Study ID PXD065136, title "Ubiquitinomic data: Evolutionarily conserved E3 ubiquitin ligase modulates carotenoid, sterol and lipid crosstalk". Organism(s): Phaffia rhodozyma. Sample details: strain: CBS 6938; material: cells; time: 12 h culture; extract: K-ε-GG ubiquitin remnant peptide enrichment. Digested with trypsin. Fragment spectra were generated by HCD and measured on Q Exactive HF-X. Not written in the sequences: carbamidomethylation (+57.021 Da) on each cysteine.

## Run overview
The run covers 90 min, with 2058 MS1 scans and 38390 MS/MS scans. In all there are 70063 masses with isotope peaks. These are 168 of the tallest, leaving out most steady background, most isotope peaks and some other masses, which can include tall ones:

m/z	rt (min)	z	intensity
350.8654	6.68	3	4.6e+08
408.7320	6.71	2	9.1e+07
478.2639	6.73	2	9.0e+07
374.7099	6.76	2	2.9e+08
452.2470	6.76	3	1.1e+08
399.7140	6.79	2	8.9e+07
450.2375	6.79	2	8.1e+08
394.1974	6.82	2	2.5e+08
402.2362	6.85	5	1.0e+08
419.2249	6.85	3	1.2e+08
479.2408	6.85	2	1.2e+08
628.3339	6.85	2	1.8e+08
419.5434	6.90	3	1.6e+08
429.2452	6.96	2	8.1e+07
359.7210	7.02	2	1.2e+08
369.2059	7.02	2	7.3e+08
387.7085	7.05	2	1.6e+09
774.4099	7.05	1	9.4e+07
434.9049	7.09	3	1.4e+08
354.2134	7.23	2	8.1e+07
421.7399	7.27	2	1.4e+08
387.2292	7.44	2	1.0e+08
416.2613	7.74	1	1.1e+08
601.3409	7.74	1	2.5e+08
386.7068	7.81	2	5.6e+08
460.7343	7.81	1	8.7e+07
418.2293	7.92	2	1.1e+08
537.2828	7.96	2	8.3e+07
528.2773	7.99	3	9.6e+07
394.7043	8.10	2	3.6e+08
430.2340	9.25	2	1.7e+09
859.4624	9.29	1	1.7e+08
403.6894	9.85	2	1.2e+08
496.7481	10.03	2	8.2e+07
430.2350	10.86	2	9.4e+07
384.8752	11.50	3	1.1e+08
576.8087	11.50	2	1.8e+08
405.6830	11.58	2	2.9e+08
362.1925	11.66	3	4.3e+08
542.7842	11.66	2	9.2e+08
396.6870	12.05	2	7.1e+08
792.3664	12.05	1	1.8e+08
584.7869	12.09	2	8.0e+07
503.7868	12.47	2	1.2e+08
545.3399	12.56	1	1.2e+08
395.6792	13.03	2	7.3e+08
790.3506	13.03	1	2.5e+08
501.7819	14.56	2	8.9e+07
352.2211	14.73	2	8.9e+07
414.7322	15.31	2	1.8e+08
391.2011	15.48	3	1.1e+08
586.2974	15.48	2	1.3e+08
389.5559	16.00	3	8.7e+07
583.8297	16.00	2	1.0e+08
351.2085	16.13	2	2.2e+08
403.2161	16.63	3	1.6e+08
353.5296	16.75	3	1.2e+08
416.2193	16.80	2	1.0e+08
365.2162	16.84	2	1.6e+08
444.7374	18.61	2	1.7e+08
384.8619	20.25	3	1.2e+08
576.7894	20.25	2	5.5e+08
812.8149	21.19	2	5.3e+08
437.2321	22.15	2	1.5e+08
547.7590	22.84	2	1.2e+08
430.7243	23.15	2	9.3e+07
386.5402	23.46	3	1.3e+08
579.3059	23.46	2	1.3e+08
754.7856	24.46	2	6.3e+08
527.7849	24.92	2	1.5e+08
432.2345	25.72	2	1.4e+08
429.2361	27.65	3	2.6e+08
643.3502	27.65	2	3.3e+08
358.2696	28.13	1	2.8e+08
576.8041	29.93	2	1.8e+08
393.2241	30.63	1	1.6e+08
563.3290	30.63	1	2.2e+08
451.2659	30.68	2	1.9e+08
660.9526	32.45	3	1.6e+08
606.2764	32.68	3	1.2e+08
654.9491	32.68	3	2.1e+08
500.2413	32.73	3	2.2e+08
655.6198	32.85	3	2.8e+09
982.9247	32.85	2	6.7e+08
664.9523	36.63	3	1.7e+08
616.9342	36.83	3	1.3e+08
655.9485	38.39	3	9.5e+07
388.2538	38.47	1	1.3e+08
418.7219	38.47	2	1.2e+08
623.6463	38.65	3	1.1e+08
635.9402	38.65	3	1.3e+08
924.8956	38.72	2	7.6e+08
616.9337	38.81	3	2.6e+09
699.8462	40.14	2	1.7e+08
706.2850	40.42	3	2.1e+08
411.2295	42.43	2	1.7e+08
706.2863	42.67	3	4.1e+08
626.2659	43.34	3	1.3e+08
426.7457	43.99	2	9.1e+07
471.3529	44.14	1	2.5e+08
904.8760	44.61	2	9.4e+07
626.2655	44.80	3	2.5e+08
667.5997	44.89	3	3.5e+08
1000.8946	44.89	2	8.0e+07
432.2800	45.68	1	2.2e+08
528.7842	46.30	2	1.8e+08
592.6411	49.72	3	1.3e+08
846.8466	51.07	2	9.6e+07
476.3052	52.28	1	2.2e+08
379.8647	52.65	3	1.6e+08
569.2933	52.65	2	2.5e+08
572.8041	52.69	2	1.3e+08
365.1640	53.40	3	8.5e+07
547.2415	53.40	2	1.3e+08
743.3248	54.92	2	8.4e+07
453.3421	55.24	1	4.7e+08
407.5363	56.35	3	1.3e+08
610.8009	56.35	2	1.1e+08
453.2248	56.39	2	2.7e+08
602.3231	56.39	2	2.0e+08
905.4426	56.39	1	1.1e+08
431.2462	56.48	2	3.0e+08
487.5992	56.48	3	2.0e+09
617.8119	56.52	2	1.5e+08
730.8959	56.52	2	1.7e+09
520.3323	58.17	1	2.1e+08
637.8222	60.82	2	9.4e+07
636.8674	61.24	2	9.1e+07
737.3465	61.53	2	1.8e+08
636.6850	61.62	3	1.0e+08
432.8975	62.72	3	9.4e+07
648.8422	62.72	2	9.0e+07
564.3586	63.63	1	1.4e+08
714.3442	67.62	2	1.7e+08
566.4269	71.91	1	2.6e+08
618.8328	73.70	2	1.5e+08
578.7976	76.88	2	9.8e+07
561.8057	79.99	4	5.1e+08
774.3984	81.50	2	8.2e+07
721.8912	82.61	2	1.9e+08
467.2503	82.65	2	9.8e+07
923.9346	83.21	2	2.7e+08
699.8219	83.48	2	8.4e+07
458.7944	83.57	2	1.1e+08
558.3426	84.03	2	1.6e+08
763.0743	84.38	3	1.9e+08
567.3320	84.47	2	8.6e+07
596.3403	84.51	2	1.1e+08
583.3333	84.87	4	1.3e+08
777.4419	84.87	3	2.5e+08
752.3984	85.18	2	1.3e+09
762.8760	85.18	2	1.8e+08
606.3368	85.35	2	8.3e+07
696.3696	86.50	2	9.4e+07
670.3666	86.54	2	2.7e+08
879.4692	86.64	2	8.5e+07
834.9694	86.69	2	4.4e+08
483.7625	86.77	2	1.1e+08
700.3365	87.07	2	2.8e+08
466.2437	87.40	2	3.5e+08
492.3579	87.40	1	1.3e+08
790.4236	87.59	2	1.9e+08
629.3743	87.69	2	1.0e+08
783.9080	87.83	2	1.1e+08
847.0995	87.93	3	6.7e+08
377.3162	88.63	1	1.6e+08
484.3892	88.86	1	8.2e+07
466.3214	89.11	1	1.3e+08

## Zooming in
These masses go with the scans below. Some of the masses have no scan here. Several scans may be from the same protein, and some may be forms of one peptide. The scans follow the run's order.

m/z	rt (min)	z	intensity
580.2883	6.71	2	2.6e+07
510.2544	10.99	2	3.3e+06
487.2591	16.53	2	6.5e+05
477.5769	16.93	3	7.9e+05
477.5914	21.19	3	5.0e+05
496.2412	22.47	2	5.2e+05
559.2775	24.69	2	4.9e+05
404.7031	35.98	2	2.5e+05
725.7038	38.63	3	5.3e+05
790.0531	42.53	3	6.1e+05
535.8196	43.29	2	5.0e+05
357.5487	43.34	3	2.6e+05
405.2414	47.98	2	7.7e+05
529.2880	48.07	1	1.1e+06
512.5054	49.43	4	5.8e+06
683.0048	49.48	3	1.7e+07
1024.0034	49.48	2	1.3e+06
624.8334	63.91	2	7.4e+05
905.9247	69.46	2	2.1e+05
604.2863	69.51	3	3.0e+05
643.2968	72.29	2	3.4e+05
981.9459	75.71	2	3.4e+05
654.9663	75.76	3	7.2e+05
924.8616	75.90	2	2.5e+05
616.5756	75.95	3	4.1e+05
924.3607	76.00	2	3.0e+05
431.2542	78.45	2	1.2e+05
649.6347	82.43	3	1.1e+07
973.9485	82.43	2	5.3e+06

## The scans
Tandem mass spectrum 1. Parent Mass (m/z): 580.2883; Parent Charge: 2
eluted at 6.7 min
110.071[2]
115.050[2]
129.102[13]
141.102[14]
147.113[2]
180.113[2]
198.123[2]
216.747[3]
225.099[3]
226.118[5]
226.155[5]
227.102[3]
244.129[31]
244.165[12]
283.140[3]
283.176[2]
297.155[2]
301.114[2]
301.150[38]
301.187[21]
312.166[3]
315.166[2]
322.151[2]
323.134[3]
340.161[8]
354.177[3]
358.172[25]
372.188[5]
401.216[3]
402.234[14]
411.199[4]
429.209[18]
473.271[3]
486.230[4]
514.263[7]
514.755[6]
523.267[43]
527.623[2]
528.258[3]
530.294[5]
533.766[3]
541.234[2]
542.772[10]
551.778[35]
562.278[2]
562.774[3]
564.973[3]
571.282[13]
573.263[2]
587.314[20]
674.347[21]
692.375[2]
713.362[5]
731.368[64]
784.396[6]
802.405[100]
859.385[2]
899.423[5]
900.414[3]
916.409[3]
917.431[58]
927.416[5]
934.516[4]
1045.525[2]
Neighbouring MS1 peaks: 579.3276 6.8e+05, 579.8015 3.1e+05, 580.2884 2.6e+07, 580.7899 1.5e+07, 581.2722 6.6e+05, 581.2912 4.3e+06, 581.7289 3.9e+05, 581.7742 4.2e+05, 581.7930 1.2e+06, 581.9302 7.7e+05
Possible peptides: {"K(gg)DAGSGGATGPK": 0.99}
Source protein: Cytosolic sorting protein GGA2/TOM1 (A0A0F7SUZ4, Phaffia rhodozyma)
Peak labels:
- y10, 802.405
- y9, 731.368
- y11, 917.431
- b2, 358.172
- y3, 301.187
- y8, 674.347
- y7, 587.314
- b3, 429.209
- y4, 402.234
- precursor-H2O^2, 571.282
- y1-H2O, 129.102
- y2, 244.165
- b2-H2O, 340.161
- y10-H2O, 784.396
- y6, 530.294
- y11-H2O, 899.423
- y2-H2O, 226.155
- y9-H2O, 713.362
- b3-H2O, 411.199
- b4, 486.230
- y5, 473.271
- a3, 401.216
- b10, 916.409
- y1, 147.113
- b9, 859.385
- b5, 573.263
- internal GG, 115.050
- y3-H2O, 283.176

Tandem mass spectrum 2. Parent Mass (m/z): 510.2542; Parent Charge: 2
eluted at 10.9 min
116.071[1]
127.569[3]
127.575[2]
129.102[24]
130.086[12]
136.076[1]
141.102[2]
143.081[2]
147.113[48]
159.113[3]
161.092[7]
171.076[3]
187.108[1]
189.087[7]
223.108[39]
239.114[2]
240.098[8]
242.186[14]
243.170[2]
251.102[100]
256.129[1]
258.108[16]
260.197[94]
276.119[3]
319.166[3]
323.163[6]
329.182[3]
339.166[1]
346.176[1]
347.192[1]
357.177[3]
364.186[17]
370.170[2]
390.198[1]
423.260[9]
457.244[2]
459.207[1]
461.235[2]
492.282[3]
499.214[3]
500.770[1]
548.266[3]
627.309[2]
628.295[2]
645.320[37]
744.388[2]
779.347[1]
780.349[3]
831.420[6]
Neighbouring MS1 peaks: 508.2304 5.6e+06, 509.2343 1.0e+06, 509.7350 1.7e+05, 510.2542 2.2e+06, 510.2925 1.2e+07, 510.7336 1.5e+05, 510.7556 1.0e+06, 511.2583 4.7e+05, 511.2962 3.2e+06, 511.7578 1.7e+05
Possible peptides: {"TSSVPSANEK": 0.99}
Source protein: Heterogeneous nuclear ribonucleoprotein hrp1 (A0A0F7SXC5, Phaffia rhodozyma)
Peak labels:
- y1, 147.113
- y6, 645.320
- y1-H2O, 129.102
- y7-NH3^2, 364.186
- b3-H2O, 258.108
- y1-NH3, 130.086
- b2, 189.087
- a2, 161.092
- y8, 831.420
- y6^2, 323.163
- b4-H2O, 357.177
- internal PSANE, 499.214
- b3, 276.119
- y5, 548.266
- b2-H2O, 171.076
- internal PSAN, 370.170
- y6-H2O, 627.309
- y7, 744.388
- y4, 461.235
- y6-NH3, 628.295
- y3, 390.198
- internal PSA, 256.129

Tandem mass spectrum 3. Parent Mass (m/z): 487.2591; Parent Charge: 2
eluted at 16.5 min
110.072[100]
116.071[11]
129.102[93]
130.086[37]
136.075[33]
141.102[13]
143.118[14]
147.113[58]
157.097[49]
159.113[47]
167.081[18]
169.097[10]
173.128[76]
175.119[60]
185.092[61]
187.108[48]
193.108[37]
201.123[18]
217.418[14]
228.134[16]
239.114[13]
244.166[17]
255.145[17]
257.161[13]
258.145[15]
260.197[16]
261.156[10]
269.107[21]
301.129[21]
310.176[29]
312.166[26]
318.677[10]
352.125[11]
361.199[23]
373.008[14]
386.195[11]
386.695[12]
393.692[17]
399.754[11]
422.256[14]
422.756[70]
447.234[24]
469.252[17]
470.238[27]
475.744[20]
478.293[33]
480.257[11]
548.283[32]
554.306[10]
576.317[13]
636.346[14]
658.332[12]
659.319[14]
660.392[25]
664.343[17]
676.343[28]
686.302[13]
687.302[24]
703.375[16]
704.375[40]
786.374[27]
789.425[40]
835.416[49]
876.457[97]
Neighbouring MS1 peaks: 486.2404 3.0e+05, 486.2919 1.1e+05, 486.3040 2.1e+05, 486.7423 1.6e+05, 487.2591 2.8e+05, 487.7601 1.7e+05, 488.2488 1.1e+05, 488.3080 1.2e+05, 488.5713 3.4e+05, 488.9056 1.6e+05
Possible peptides: {"PSIQTHYK": 0.99}
Source protein: Aldo-keto reductase (A0A0F7SLC7, Phaffia rhodozyma)
Peak labels:
- Imm-H, 110.072
- y7, 876.457
- y1-H2O, 129.102
- b2, 185.092
- y1, 147.113
- a2, 157.097
- y6, 789.425
- y1-NH3, 130.086
- Imm-Y, 136.075
- y4, 548.283
- y2, 310.176
- y5, 676.343
- y3, 447.234
- b2-H2O, 167.081
- b6, 664.343
- a6, 636.346
- y5-NH3, 659.319
- y5-H2O, 658.332
- internal IQTH, 480.257

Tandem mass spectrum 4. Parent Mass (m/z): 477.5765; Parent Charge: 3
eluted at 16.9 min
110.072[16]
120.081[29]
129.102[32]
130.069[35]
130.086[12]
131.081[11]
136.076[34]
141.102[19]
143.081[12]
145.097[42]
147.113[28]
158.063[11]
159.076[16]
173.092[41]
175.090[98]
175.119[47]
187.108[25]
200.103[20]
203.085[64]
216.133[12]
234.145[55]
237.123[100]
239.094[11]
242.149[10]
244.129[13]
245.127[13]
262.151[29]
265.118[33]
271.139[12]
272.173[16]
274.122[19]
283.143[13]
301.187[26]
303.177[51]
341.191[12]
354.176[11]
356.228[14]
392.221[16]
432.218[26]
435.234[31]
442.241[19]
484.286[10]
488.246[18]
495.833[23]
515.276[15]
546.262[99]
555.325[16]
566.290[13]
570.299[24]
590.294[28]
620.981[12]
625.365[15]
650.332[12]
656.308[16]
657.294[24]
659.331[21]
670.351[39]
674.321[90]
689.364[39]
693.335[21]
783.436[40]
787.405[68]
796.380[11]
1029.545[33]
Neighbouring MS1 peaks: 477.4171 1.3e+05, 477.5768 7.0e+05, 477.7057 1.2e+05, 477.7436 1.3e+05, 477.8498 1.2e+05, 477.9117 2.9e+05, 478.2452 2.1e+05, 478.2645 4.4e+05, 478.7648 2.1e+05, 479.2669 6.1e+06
Possible peptides: {"MAAQK(gg)LQNEQR": 0.99}
Source protein: Cytosolic sorting protein GGA2/TOM1 (A0A0F7SUZ4, Phaffia rhodozyma)
Peak labels:
- y4, 546.262
- a2, 175.090
- y5, 674.321
- y6, 787.405
- b2, 203.085
- y2, 303.177
- y1, 175.119
- y7, 1029.545
- y4-NH3^2, 265.118
- y3, 432.218
- y8-H2O^2, 570.299
- y5-NH3, 657.294
- b3, 274.122
- internal AQK(gg), 442.241
- y5-H2O, 656.308
- y7^2, 515.276
- internal AAQ, 271.139
- internal QK(gg)L, 484.286
Likely co-fragmented peptide: TAIDTIHGK/2 at m/z 478.26, with y1 147.113, b2 173.092, y3 341.191, y5 555.325, y6 670.351, y7 783.436

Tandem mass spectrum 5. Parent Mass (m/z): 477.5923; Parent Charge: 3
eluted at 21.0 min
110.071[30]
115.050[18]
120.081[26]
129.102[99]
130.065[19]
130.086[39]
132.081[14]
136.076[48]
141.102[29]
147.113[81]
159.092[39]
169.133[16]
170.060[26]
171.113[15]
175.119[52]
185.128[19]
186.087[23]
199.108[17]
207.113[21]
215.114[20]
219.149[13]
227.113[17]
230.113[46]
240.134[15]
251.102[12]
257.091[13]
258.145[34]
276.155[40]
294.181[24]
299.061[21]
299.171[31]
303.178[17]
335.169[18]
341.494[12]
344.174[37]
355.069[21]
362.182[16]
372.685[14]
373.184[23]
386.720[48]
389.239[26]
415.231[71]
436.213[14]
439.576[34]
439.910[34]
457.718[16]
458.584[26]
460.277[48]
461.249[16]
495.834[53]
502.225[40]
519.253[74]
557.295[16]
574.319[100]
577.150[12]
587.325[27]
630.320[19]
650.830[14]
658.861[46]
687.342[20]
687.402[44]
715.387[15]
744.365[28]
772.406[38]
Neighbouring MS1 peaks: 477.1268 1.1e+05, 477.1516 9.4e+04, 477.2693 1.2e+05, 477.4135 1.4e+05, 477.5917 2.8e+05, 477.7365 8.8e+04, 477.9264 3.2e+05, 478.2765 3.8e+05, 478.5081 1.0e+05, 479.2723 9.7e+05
Possible peptides: {"SREEK(gg)INALEK": 0.99}
Source protein: Cytosolic sorting protein GGA2/TOM1 (A0A0F7SUZ4, Phaffia rhodozyma)
Peak labels:
- y5, 574.319
- y1-H2O, 129.102
- y1, 147.113
- y4, 460.277
- y6, 687.402
- b4, 502.225
- y2, 276.155
- y1-NH3, 130.086
- y2-H2O, 258.145
- internal INA, 299.171
- b5, 744.365
- y3, 389.239
- b3, 373.184
- b2-NH3, 227.113
- y5-NH3, 557.295
- b5^2, 372.685

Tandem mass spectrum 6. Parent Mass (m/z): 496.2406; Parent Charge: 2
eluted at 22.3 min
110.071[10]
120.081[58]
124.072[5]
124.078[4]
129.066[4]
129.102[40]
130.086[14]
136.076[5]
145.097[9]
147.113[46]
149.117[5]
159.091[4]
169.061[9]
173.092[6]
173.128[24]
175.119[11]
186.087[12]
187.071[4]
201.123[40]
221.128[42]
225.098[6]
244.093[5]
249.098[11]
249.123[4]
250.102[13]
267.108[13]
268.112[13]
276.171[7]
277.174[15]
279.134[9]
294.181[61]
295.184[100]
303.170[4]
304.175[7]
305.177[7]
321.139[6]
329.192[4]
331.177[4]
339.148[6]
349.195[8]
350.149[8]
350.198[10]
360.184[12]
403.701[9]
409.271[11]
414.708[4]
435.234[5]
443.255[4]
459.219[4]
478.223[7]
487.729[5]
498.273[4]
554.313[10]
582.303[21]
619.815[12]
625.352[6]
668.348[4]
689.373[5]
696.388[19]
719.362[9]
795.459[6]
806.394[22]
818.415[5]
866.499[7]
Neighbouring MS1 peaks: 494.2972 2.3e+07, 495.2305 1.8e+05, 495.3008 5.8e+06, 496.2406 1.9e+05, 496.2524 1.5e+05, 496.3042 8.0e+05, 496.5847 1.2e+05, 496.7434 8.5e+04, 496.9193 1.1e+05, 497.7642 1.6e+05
Possible peptides: {"GQSHFRPY": 0.99}
Source protein: Heterogeneous nuclear ribonucleoprotein hrp1 (A0A0F7SXC5, Phaffia rhodozyma)
Peak labels:
- Imm-F, 120.081
- y6, 806.394
- y4, 582.303
- b2, 186.087
- y5^2, 360.184
- Imm-H, 110.071
- y5, 719.362
- b2-NH3, 169.061
- y2, 279.134
- y6^2, 403.701
- precursor-NH3^2, 487.729
- Imm-Y, 136.076
- y3, 435.234
- y7-NH3^2, 459.219

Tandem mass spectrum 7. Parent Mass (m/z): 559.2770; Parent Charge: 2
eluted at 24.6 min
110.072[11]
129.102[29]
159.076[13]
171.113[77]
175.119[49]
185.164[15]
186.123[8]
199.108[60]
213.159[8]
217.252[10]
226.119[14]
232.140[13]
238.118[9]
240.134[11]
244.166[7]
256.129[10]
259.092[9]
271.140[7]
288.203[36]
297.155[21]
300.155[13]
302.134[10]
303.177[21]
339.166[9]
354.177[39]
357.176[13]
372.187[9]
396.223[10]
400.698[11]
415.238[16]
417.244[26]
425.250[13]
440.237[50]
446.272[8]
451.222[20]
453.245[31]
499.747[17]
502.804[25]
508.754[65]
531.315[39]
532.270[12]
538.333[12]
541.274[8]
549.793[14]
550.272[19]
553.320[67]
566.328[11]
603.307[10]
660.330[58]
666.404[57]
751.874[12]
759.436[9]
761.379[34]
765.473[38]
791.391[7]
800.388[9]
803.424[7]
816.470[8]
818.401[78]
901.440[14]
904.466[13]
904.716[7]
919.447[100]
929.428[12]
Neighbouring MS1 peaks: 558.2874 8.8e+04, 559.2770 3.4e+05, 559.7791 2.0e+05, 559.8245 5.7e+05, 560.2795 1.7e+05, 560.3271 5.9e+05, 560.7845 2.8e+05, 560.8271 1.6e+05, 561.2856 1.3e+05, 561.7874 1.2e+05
Possible peptides: {"TPTGTGADELR": 0.99}
Source protein: Cytosolic sorting protein GGA2/TOM1 (A0A0F7SUZ4, Phaffia rhodozyma)
Peak labels:
- y9, 919.447
- y8, 818.401
- a2, 171.113
- y10^2, 508.754
- b2, 199.108
- y6, 660.330
- y1, 175.119
- y2, 288.203
- y7, 761.379
- y3, 417.244
- y9-H2O^2, 451.222
- precursor-H2O^2, 550.272
- y10-H2O^2, 499.747
- y9-H2O, 901.440
- internal TG, 159.076
- b3, 300.155
- b4, 357.176
- y4, 532.270
- y8-H2O^2, 400.698
- internal PTG, 256.129
- y5, 603.307
- internal PTG-H2O, 238.118
- b4-H2O, 339.166
- y8-H2O, 800.388
- y7-H2O^2, 372.187

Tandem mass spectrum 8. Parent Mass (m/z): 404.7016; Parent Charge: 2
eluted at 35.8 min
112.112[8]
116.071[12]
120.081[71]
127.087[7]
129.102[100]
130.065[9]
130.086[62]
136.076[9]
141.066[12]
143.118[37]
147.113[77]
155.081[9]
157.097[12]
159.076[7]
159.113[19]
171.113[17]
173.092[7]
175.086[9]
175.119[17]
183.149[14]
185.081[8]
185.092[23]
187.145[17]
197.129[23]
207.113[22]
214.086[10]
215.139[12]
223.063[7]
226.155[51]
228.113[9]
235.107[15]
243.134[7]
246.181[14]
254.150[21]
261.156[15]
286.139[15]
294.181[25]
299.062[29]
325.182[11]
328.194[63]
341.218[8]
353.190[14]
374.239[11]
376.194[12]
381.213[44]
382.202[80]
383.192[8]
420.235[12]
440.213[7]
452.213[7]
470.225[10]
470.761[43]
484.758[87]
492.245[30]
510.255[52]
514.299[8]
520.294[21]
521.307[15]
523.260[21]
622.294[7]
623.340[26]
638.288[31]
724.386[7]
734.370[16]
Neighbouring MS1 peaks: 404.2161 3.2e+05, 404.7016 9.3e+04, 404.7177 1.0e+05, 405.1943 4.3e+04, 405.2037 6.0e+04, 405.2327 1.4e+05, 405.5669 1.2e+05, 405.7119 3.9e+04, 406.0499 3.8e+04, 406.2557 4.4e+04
Possible peptides: {"GLDFSGGR": 0.50}
Source protein: Cytosolic sorting protein GGA2/TOM1 (A0A0F7SUZ4, Phaffia rhodozyma), if the peptide is right
Peak labels:
- Imm-F, 120.081
- a2, 143.118
- y6, 638.288
- y5, 523.260
- b2, 171.113
- y1, 175.119
- b3, 286.139
- y4, 376.194

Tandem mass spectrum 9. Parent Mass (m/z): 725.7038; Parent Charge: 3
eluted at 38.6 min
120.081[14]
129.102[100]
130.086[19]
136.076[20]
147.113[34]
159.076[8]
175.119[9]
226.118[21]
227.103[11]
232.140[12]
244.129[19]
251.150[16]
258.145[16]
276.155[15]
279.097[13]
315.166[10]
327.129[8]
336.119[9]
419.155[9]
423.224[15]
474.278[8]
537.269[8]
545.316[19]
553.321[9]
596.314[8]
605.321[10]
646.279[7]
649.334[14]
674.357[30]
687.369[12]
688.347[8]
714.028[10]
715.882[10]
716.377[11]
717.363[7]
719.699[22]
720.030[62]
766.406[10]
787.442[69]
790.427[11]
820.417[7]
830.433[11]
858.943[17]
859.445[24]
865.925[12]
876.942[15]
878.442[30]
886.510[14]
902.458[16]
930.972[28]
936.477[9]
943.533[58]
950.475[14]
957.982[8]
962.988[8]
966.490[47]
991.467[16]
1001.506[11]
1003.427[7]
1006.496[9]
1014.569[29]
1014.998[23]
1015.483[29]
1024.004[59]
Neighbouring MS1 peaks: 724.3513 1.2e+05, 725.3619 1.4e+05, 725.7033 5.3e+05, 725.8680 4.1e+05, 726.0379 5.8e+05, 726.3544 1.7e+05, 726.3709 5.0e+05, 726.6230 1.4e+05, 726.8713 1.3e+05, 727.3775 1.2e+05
Possible peptides: {"KDAGSGGATGPK(gg)RPPFNFEK": 0.99}
Source protein: Cytosolic sorting protein GGA2/TOM1 (A0A0F7SUZ4, Phaffia rhodozyma)
Peak labels:
- y1-H2O, 129.102
- precursor-NH3^3, 720.030
- y19^2, 1024.004
- y18^2, 966.490
- y1, 147.113
- y7, 878.442
- y19-NH3^2, 1015.483
- y17^2, 930.972
- y15^2 isotope, 859.445
- b19^2, 1014.998
- precursor-H2O^3, 719.699
- b2-H2O, 226.118
- b2, 244.129
- y1-NH3, 130.086
- y15^2, 858.943
- y16^2, 902.458
- y2-H2O, 258.145
- b17^2, 876.942
- y2, 276.155
- y3, 423.224
- b13^2, 649.334
- Imm-F, 120.081
- b18^2, 950.475
- y10^2, 687.369
- b2-NH3, 227.103
- y14^2, 830.433
- y11^2 isotope, 716.377
- b3, 315.166
- y11^2, 715.882
- y12^2, 766.406
- internal GPK(gg)R, 553.321
- y18-NH3^2, 957.982
- internal TG, 159.076
- y4, 537.269

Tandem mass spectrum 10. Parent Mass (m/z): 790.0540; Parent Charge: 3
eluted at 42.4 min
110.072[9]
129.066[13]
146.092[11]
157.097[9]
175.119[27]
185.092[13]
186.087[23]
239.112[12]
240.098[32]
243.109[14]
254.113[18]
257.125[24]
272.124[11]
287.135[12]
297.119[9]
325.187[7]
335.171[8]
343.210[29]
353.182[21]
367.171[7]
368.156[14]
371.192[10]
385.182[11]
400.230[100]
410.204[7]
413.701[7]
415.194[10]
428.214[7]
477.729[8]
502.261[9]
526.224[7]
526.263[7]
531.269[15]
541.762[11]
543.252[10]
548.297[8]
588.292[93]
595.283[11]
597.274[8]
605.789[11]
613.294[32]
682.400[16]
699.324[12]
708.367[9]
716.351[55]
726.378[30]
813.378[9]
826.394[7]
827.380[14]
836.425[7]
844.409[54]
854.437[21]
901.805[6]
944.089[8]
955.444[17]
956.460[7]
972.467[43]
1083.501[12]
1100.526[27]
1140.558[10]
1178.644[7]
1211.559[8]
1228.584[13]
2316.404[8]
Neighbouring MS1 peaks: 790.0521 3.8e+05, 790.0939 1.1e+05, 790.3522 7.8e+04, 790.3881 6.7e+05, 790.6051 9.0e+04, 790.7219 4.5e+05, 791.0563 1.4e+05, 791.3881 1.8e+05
Possible peptides: {"SPSVGGQIQTGQQQQQQGMGPAR": 0.99}
Source protein: Heterogeneous nuclear ribonucleoprotein hrp1 (A0A0F7SXC5, Phaffia rhodozyma)
Peak labels:
- y4, 400.230
- y6, 588.292
- y7, 716.351
- y8, 844.409
- y9, 972.467
- b7, 613.294
- b8, 726.378
- y3, 343.210
- y1, 175.119
- y10, 1100.526
- internal QQ, 257.125
- internal GQ, 186.087
- b9, 854.437
- b4-H2O, 353.182
- b3-H2O, 254.113
- y9-NH3, 955.444
- y5, 531.269
- internal GGQ, 243.109
- y8-NH3, 827.380
- b2, 185.092
- y11, 1228.584
- y10-NH3, 1083.501
- internal QTG, 287.135
- y7-NH3, 699.324
- b3, 272.124
- internal QQQ, 385.182
- b7-H2O, 595.283
- b4, 371.192
- internal QTGQ, 415.194
- b12, 1140.558
- y15-NH3^2, 813.378
- a2, 157.097
- b8-H2O, 708.367
- y11-NH3, 1211.559
- internal PSVGGQ, 526.263
- b9-H2O, 836.425
- b5-H2O, 410.204
- b5, 428.214

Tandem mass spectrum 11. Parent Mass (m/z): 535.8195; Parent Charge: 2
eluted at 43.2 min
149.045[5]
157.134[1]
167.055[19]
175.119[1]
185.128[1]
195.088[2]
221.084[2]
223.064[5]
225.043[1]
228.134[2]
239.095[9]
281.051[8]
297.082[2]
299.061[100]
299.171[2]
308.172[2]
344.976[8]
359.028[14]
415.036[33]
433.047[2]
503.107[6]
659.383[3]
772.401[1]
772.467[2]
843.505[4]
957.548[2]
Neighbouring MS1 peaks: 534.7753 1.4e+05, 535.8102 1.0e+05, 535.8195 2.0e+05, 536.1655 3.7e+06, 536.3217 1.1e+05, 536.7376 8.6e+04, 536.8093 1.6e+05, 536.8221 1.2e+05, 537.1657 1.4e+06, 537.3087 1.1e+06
Possible peptides: {"INALEK(gg)LR": 0.90}
Source protein: Cytosolic sorting protein GGA2/TOM1 (A0A0F7SUZ4, Phaffia rhodozyma)
Peak labels:
- y6, 843.505
- y4, 659.383
- b2, 228.134
- y7, 957.548
- y5, 772.467
- b3, 299.171
- y1, 175.119

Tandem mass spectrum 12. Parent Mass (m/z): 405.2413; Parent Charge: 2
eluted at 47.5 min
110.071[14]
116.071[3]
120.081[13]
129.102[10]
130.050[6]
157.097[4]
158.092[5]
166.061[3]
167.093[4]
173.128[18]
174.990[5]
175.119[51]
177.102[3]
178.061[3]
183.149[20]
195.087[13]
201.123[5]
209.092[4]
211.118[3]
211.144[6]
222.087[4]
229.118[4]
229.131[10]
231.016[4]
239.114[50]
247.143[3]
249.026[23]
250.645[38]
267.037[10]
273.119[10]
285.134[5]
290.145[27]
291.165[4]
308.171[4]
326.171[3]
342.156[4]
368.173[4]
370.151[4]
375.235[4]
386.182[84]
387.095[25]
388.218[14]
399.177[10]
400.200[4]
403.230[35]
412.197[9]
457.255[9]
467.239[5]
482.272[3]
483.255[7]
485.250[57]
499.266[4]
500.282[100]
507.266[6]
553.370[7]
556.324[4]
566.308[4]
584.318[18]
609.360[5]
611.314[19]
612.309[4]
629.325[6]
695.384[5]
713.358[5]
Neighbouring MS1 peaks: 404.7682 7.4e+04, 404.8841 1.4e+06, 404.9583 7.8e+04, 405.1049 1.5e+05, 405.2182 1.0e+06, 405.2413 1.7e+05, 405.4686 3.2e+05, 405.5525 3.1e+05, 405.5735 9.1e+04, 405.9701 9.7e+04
Possible peptides: {"SIFLTTK": 0.60}
Source protein: Aldo-keto reductase (A0A0F7SLC7, Phaffia rhodozyma), if the peptide is right
Peak labels:
- a2, 173.128
- Imm-F, 120.081
- y1-H2O, 129.102
- b2, 201.123
- y5, 609.360
Likely co-fragmented peptide: THFVVEPIDR/3 at m/z 404.88, with y1 175.119, b2 239.114, y2 290.145, b3 386.182, y3 403.230, b4 485.250, y4 500.282, b5 584.318, y5 629.325, b6 713.358

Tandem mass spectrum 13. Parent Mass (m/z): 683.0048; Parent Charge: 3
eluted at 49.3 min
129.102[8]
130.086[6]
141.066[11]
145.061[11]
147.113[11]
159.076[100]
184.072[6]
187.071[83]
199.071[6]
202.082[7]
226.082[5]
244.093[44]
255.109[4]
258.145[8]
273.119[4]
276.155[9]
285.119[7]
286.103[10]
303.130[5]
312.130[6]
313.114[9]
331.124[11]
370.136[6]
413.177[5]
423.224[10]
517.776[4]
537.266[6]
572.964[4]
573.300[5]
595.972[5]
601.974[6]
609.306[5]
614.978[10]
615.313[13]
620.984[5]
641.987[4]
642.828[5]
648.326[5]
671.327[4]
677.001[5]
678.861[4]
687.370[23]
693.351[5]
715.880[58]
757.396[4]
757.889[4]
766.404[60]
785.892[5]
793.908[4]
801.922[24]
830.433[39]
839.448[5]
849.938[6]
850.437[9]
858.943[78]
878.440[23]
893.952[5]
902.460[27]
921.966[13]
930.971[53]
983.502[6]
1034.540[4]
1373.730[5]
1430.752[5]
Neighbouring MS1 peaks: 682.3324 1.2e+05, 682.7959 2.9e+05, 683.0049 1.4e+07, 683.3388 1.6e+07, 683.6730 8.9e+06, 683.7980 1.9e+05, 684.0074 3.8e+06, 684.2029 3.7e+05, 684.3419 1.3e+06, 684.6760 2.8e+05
Relative to scan 9, the neutral mass is about 128.10 Da lighter. The peaks in common include scan 9's y7, y10^2, y11^2, y12^2, y14^2, y15^2, y16^2 and y17^2. Moved by the same mass: that scan's b3 to 187.071 (b2 here).
Possible peptides: {"DAGSGGATGPK(gg)RPPFNFEK": 0.99}
Source protein: Cytosolic sorting protein GGA2/TOM1 (A0A0F7SUZ4, Phaffia rhodozyma)
Peak labels:
- a2, 159.076
- b2, 187.071
- y15^2, 858.943
- y12^2, 766.404
- y11^2, 715.880
- y17^2, 930.971
- b3, 244.093
- y14^2, 830.433
- y16^2, 902.460
- y13^2, 801.922
- y7, 878.440
- y10^2, 687.370
- y17-H2O^2, 921.966
- y1, 147.113
- b4, 331.124
- internal GS, 145.061
- y3, 423.224
- b4-H2O, 313.114
- y2, 276.155
- y15-NH3^2, 850.437
- y2-H2O, 258.145
- y1-H2O, 129.102
- internal GSG, 202.082
- y15-H2O^2, 849.938
- y4, 537.266
- y16^3, 601.974
- internal GSG-H2O, 184.072
- y1-NH3, 130.086
- b5-H2O, 370.136
- y11, 1430.752
- b3-H2O, 226.082
- precursor-H2O^3, 677.001
- a4, 303.130
- y10, 1373.730
- y17^3, 620.984
- y16-NH3^2, 893.952
- y8, 1034.540
- y12-NH3^2, 757.889
- y8^2, 517.776
- y10-NH3^2, 678.861
- internal AGSG, 273.119
- y12-H2O^2, 757.396

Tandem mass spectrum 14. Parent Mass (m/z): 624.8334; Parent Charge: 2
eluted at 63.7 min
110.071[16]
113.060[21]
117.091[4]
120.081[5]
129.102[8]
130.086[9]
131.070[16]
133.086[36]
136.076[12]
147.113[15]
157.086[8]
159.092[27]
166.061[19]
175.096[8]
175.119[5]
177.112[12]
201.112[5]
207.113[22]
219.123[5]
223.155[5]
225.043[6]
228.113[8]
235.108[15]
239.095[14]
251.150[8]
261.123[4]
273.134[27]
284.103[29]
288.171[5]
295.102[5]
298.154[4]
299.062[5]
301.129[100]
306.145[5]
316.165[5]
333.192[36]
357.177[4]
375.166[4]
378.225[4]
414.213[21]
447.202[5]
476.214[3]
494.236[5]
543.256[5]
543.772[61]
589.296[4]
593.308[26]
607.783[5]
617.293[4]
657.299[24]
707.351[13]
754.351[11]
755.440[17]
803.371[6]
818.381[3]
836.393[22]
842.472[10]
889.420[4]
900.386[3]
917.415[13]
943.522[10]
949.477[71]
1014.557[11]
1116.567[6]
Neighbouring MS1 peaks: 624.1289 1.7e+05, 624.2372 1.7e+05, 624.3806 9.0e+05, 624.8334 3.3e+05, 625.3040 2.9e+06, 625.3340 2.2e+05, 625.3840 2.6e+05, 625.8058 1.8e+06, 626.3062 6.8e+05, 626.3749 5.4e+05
Possible peptides: {"SFATSPQLLER": 0.85}
Source protein: Cytosolic sorting protein GGA2/TOM1 (A0A0F7SUZ4, Phaffia rhodozyma)
Peak labels:
- a2, 207.113
- y6, 755.440
- b2, 235.108
- y9, 1014.557
- y8, 943.522
- y7, 842.472
- b3, 306.145
- y1, 175.119
- Imm-F, 120.081
- y6^2, 378.225
- b5-H2O, 476.214
Likely co-fragmented peptide: YHLENPYWK/2 at m/z 625.30, with y1 147.113, b2 301.129, y2 333.192, b3 414.213, b4 543.256, y4 593.308, b5 657.299, y5 707.351, b6 754.351, y6 836.393, b7 917.415, y7 949.477

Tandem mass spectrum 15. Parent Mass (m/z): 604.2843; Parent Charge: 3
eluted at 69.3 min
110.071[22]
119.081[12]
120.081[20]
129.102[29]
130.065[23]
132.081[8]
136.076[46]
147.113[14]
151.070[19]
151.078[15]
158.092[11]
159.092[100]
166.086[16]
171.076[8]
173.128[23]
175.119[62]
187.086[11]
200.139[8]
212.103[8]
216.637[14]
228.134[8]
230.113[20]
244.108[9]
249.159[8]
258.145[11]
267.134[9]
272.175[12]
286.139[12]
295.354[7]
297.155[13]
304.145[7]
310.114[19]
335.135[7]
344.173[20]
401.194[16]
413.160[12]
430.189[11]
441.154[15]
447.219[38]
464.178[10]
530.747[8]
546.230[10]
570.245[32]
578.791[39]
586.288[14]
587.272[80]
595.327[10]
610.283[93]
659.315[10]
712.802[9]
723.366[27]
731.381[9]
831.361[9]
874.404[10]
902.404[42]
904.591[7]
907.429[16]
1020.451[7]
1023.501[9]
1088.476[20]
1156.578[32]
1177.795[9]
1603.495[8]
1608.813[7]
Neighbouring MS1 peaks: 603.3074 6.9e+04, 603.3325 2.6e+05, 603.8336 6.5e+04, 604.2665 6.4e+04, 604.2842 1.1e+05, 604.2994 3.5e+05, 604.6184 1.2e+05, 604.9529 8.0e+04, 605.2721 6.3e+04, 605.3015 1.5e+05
Possible peptides: {"SGYTHIDGAWIYGNEK": 0.99}
Source protein: Aldo-keto reductase (A0A0F7SLC7, Phaffia rhodozyma)
Peak labels:
- Imm-W, 159.092
- y5, 610.283
- Imm-Y, 136.076
- b9, 902.404
- y4, 447.219
- y1-H2O, 129.102
- y6, 723.366
- Imm-H, 110.071
- b10, 1088.476
- y1, 147.113
- internal IDG, 286.139
- y2-H2O, 258.145
- y4-NH3, 430.189
- b5, 546.230
- b6, 659.315
- a9, 874.404
- internal YGNE, 464.178
- b8, 831.361
- internal YGN, 335.135

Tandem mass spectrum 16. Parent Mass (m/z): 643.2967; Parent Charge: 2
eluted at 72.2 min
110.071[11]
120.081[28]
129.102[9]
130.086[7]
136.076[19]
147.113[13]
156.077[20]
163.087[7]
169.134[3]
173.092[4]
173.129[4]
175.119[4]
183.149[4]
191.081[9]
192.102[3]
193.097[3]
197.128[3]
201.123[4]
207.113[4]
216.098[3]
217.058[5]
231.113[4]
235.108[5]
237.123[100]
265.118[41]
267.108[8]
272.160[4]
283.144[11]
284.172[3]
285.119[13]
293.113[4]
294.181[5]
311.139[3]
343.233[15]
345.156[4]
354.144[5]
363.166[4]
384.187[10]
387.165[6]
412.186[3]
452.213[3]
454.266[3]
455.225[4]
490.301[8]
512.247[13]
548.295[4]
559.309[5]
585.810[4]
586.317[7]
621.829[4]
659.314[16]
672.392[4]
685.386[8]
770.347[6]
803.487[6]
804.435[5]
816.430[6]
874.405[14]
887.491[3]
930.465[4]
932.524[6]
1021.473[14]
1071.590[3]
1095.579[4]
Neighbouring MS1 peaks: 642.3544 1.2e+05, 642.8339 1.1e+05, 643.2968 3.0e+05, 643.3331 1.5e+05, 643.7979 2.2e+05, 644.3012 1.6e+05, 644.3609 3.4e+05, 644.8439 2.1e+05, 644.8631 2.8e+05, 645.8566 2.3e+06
Possible peptides: {"TYFSQFGAVEH": 0.99}
Source protein: Heterogeneous nuclear ribonucleoprotein hrp1 (A0A0F7SXC5, Phaffia rhodozyma)
Peak labels:
- a2, 237.123
- b2, 265.118
- Imm-F, 120.081
- y1, 156.077
- Imm-Y, 136.076
- y6, 659.314
- y9, 1021.473
- y8, 874.405
- y5, 512.247
- y2, 285.119
- internal YF-CO, 283.144
- Imm-H, 110.071
- y3, 384.187
- y2-H2O, 267.108
- y7-NH3, 770.347
- internal FS, 235.108
- y4, 455.225
- internal FSQ, 363.166
- internal FS-CO, 207.113
- internal FSQ-H2O, 345.156
- internal YF, 311.139
- b3, 412.186
- internal SQ, 216.098

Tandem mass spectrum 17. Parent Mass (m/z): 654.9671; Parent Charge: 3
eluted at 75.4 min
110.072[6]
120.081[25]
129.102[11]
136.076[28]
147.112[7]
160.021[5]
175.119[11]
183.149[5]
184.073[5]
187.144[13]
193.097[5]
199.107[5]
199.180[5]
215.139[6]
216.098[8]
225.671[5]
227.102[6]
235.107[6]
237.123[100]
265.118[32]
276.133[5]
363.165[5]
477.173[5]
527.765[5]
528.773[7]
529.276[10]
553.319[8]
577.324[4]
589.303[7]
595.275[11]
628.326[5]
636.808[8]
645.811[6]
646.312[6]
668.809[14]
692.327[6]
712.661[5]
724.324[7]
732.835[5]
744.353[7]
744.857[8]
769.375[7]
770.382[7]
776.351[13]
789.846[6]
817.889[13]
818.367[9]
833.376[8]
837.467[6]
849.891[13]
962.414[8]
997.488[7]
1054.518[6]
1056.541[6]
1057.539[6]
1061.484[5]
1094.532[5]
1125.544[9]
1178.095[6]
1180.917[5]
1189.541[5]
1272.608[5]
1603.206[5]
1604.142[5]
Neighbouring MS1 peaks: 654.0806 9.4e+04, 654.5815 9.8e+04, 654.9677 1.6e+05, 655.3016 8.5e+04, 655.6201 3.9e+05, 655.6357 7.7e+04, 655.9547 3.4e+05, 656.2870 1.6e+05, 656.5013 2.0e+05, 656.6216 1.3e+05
Compared with scan 16, the neutral mass is about 677.30 Da heavier. The peaks in common include scan 16's b2. Shifted by that mass: that scan's y1 to 833.376 (y6 here), y2 to 962.414 (y7 here), y3 to 1061.484 (y8 here), y5 to 1189.541 (y10 here).
Possible peptides: {"TYFSQFGAVEHCTIM(ox)R": 0.99}
Source protein: Heterogeneous nuclear ribonucleoprotein hrp1 (A0A0F7SXC5, Phaffia rhodozyma)
Peak labels:
- a2, 237.123
- b2, 265.118
- Imm-Y, 136.076
- Imm-F, 120.081
- y11^2, 668.809
- y13^2, 776.351
- y14^2, 849.891
- y14-CH4SO^2, 817.889
- internal TI-CO, 187.144
- y1, 175.119
- y10^2, 595.275
- y10-CH4SO, 1125.544
- internal SQ, 216.098
- y7, 962.414
- y11-CH4SO^2, 636.808
- y6, 833.376
- y13-CH4SO^2 isotope, 744.857
- y6-CH4SO, 769.375
- y13-CH4SO^2, 744.353
- y8-CH4SO, 997.488
- y12-NH3^2, 724.324
- internal TI, 215.139
- Imm-H, 110.072
- internal FS, 235.107
- y10, 1189.541
- y12^2, 732.835
- y8, 1061.484
- internal FSQ, 363.165
- y11-CH4SO, 1272.608
- internal QF, 276.133

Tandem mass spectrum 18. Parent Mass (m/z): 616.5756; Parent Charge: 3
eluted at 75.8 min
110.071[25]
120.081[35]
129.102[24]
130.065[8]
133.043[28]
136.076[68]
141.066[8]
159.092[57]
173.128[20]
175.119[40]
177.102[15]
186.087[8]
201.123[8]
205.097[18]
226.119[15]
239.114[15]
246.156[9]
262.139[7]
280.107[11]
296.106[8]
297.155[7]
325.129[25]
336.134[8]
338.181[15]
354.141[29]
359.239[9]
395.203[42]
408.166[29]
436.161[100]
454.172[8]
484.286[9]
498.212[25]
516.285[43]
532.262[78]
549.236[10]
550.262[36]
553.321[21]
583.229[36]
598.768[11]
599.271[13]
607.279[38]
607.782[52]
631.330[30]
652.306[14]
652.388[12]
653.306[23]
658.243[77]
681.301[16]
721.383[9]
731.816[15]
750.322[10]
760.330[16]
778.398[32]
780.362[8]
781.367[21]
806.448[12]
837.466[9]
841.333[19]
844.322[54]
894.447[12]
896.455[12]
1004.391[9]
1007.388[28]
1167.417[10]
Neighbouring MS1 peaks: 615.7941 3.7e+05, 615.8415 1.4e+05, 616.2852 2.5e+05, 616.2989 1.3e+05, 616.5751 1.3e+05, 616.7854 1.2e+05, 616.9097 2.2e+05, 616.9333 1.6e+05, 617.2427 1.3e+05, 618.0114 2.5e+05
Possible peptides: {"THDPVMCYWCCYR": 0.99}
Source protein: Uncharacterized conserved protein (A0A0F7SRS8, Phaffia rhodozyma)
Peak labels:
- y4, 658.243
- Imm-Y, 136.076
- Imm-W, 159.092
- y5, 844.322
- y1, 175.119
- b5, 550.262
- b3, 354.141
- y6, 1007.388
- Imm-C(cam), 133.043
- y3, 498.212
- Imm-H, 110.071
- a6, 653.306
- b7, 841.333
- b6, 681.301
- b2, 239.114
- y2, 338.181
- y7, 1167.417
- b8, 1004.391
- b3-H2O, 336.134

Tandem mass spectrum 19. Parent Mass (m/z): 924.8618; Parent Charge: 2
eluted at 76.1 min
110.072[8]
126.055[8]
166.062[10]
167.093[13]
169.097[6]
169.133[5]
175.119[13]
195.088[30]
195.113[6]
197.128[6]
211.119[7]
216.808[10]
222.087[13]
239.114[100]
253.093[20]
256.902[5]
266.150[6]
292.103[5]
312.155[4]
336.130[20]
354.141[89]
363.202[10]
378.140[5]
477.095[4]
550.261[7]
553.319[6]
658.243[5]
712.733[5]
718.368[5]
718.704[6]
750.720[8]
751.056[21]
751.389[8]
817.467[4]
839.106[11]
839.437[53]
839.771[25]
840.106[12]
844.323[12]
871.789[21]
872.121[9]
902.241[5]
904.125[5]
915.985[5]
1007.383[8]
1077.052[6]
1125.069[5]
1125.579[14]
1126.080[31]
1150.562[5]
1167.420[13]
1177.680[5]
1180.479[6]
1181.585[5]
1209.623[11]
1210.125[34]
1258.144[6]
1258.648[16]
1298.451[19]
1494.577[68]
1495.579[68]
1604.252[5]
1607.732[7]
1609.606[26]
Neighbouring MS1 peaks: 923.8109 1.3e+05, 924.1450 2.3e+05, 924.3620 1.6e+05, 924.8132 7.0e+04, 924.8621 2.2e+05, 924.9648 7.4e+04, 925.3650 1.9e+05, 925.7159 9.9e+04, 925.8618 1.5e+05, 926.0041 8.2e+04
Possible peptides: {"THDPVMCYWCCYR as its M+1 isotope": 0.99}
Source protein: Uncharacterized conserved protein (A0A0F7SRS8, Phaffia rhodozyma)
Peak labels:
- b2, 239.114
- b3, 354.141
- y10 isotope, 1495.579
- y10, 1494.577
- y11, 1609.606
- b3-H2O, 336.130
- y8, 1298.451
- y7, 1167.420
- y1, 175.119
- y5, 844.323
- Imm-H, 110.072
- y6, 1007.383
- b5, 550.261
- a2, 211.119
- y4, 658.243
- internal DPV, 312.155

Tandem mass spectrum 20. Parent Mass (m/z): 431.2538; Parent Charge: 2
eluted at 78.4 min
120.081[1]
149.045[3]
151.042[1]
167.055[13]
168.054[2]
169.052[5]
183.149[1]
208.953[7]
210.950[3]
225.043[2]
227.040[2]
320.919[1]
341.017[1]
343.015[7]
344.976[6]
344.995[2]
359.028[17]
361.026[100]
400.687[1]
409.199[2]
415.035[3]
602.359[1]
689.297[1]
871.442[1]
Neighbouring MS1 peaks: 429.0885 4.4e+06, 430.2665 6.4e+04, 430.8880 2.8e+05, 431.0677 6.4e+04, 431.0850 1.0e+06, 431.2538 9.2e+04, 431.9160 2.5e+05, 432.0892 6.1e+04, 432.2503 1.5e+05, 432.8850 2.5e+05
Possible peptides: unknown

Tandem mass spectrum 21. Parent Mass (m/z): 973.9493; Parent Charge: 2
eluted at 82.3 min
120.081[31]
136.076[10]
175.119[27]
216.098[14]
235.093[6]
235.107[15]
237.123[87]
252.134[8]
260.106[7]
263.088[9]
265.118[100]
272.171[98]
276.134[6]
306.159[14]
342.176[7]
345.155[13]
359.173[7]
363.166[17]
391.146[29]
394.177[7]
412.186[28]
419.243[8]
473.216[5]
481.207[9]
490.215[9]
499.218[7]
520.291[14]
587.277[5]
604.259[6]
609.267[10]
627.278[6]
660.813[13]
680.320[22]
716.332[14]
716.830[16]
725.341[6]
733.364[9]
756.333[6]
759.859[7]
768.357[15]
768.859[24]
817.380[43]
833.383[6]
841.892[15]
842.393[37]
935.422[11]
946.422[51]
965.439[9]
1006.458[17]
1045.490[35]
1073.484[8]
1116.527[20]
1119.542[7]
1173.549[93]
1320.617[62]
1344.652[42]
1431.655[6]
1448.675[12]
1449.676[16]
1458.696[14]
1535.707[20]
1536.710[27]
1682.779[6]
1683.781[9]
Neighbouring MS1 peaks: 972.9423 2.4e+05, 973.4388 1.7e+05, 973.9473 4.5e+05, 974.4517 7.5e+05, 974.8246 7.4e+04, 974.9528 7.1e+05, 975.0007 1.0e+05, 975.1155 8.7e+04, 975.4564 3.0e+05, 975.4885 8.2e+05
Compared with scan 17, the neutral mass is about 16.00 Da lighter. The peaks in common include scan 17's b2 and y1. Shifted by that mass, divided by the ion's charge: that scan's y6 to 817.380, y7 to 946.422, y8 to 1045.490, y10 to 1173.549, y10^2 to 587.277.
Possible peptides: {"TYFSQFGAVEHCTIMR": 0.99}
Source protein: Heterogeneous nuclear ribonucleoprotein hrp1 (A0A0F7SXC5, Phaffia rhodozyma)
Peak labels:
- b2, 265.118
- y10, 1173.549
- a2, 237.123
- y11, 1320.617
- y7, 946.422
- y6, 817.380
- y8, 1045.490
- Imm-F, 120.081
- b3, 412.186
- y13 isotope, 1536.710
- y1, 175.119
- y13^2 isotope, 768.859
- y5, 680.320
- y13, 1535.707
- y9, 1116.527
- internal FSQ, 363.166
- y12 isotope, 1449.676
- y12-NH3^2 isotope, 716.830
- y13^2, 768.357
- y14^2, 841.892
- internal FS, 235.107
- y12-NH3^2, 716.332
- y4, 520.291
- internal SQ, 216.098
- y2, 306.159
- internal FSQ-H2O, 345.155
- y11^2, 660.813
- y12, 1448.675
- b5-H2O, 609.267
- Imm-Y, 136.076
- y14 isotope, 1683.781
- precursor-NH3^2, 965.439
- b4-H2O, 481.207
- y3, 419.243
- b4, 499.218
- b3-H2O, 394.177
- internal QF, 276.134
- y14-NH3^2, 833.383
- b5, 627.278
- b6-H2O, 756.333
- y12-NH3, 1431.655
- y14, 1682.779
- y10^2, 587.277

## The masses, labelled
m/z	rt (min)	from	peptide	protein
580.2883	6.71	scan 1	K(gg)DAGSGGATGPK	Cytosolic sorting protein GGA2/TOM1 (A0A0F7SUZ4)
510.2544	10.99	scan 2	TSSVPSANEK	Heterogeneous nuclear ribonucleoprotein hrp1 (A0A0F7SXC5)
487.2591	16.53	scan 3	PSIQTHYK	Aldo-keto reductase (A0A0F7SLC7)
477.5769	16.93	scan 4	MAAQK(gg)LQNEQR	Cytosolic sorting protein GGA2/TOM1 (A0A0F7SUZ4)
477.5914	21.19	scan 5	SREEK(gg)INALEK	Cytosolic sorting protein GGA2/TOM1 (A0A0F7SUZ4)
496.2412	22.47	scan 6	GQSHFRPY	Heterogeneous nuclear ribonucleoprotein hrp1 (A0A0F7SXC5)
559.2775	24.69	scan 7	TPTGTGADELR	Cytosolic sorting protein GGA2/TOM1 (A0A0F7SUZ4)
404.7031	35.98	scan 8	GLDFSGGR (uncertain)	Cytosolic sorting protein GGA2/TOM1 (A0A0F7SUZ4), if the peptide is right
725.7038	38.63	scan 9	KDAGSGGATGPK(gg)RPPFNFEK	Cytosolic sorting protein GGA2/TOM1 (A0A0F7SUZ4)
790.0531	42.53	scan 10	SPSVGGQIQTGQQQQQQGMGPAR	Heterogeneous nuclear ribonucleoprotein hrp1 (A0A0F7SXC5)
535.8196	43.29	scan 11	INALEK(gg)LR	Cytosolic sorting protein GGA2/TOM1 (A0A0F7SUZ4)
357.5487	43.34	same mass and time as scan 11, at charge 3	INALEK(gg)LR	Cytosolic sorting protein GGA2/TOM1 (A0A0F7SUZ4)
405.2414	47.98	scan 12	SIFLTTK (uncertain)	Aldo-keto reductase (A0A0F7SLC7), if the peptide is right
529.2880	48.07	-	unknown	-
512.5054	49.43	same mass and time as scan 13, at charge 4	DAGSGGATGPK(gg)RPPFNFEK	Cytosolic sorting protein GGA2/TOM1 (A0A0F7SUZ4)
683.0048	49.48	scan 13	DAGSGGATGPK(gg)RPPFNFEK	Cytosolic sorting protein GGA2/TOM1 (A0A0F7SUZ4)
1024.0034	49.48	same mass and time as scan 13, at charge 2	DAGSGGATGPK(gg)RPPFNFEK	Cytosolic sorting protein GGA2/TOM1 (A0A0F7SUZ4)
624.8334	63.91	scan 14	SFATSPQLLER	Cytosolic sorting protein GGA2/TOM1 (A0A0F7SUZ4)
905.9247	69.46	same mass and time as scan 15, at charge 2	SGYTHIDGAWIYGNEK	Aldo-keto reductase (A0A0F7SLC7)
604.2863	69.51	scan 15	SGYTHIDGAWIYGNEK	Aldo-keto reductase (A0A0F7SLC7)
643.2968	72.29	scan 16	TYFSQFGAVEH	Heterogeneous nuclear ribonucleoprotein hrp1 (A0A0F7SXC5)
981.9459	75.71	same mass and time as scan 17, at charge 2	TYFSQFGAVEHCTIM(ox)R	Heterogeneous nuclear ribonucleoprotein hrp1 (A0A0F7SXC5)
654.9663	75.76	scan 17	TYFSQFGAVEHCTIM(ox)R	Heterogeneous nuclear ribonucleoprotein hrp1 (A0A0F7SXC5)
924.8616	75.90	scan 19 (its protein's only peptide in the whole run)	THDPVMCYWCCYR as its M+1 isotope	Uncharacterized conserved protein (A0A0F7SRS8) (rests on one peptide)
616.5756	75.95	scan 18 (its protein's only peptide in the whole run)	THDPVMCYWCCYR	Uncharacterized conserved protein (A0A0F7SRS8) (rests on one peptide)
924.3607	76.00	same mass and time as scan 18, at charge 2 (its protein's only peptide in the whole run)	THDPVMCYWCCYR	Uncharacterized conserved protein (A0A0F7SRS8) (rests on one peptide)
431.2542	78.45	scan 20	unknown	-
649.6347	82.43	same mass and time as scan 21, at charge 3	TYFSQFGAVEHCTIMR	Heterogeneous nuclear ribonucleoprotein hrp1 (A0A0F7SXC5)
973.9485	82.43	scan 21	TYFSQFGAVEHCTIMR	Heterogeneous nuclear ribonucleoprotein hrp1 (A0A0F7SXC5)

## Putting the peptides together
- Scans 1, 4, 5, 7, 9, 11, 13 and 14: 8 peptides of Cytosolic sorting protein GGA2/TOM1 (A0A0F7SUZ4, Phaffia rhodozyma). These scans cover residues 100-110, 258-270, 280-299, 420-430 and 457-467 of its 586 residues. Scan 8 may belong here too.
- Scans 2, 6, 10, 16, 17 and 21: 5 peptides of Heterogeneous nuclear ribonucleoprotein hrp1 (A0A0F7SXC5, Phaffia rhodozyma). These scans cover residues 51-60, 157-172, 549-571 and 576-583 of its 583 residues.
- Scans 3 and 15: 2 peptides of Aldo-keto reductase (A0A0F7SLC7, Phaffia rhodozyma). These scans cover residues 2-9 and 41-56 of its 310 residues. Scan 12 may belong here too.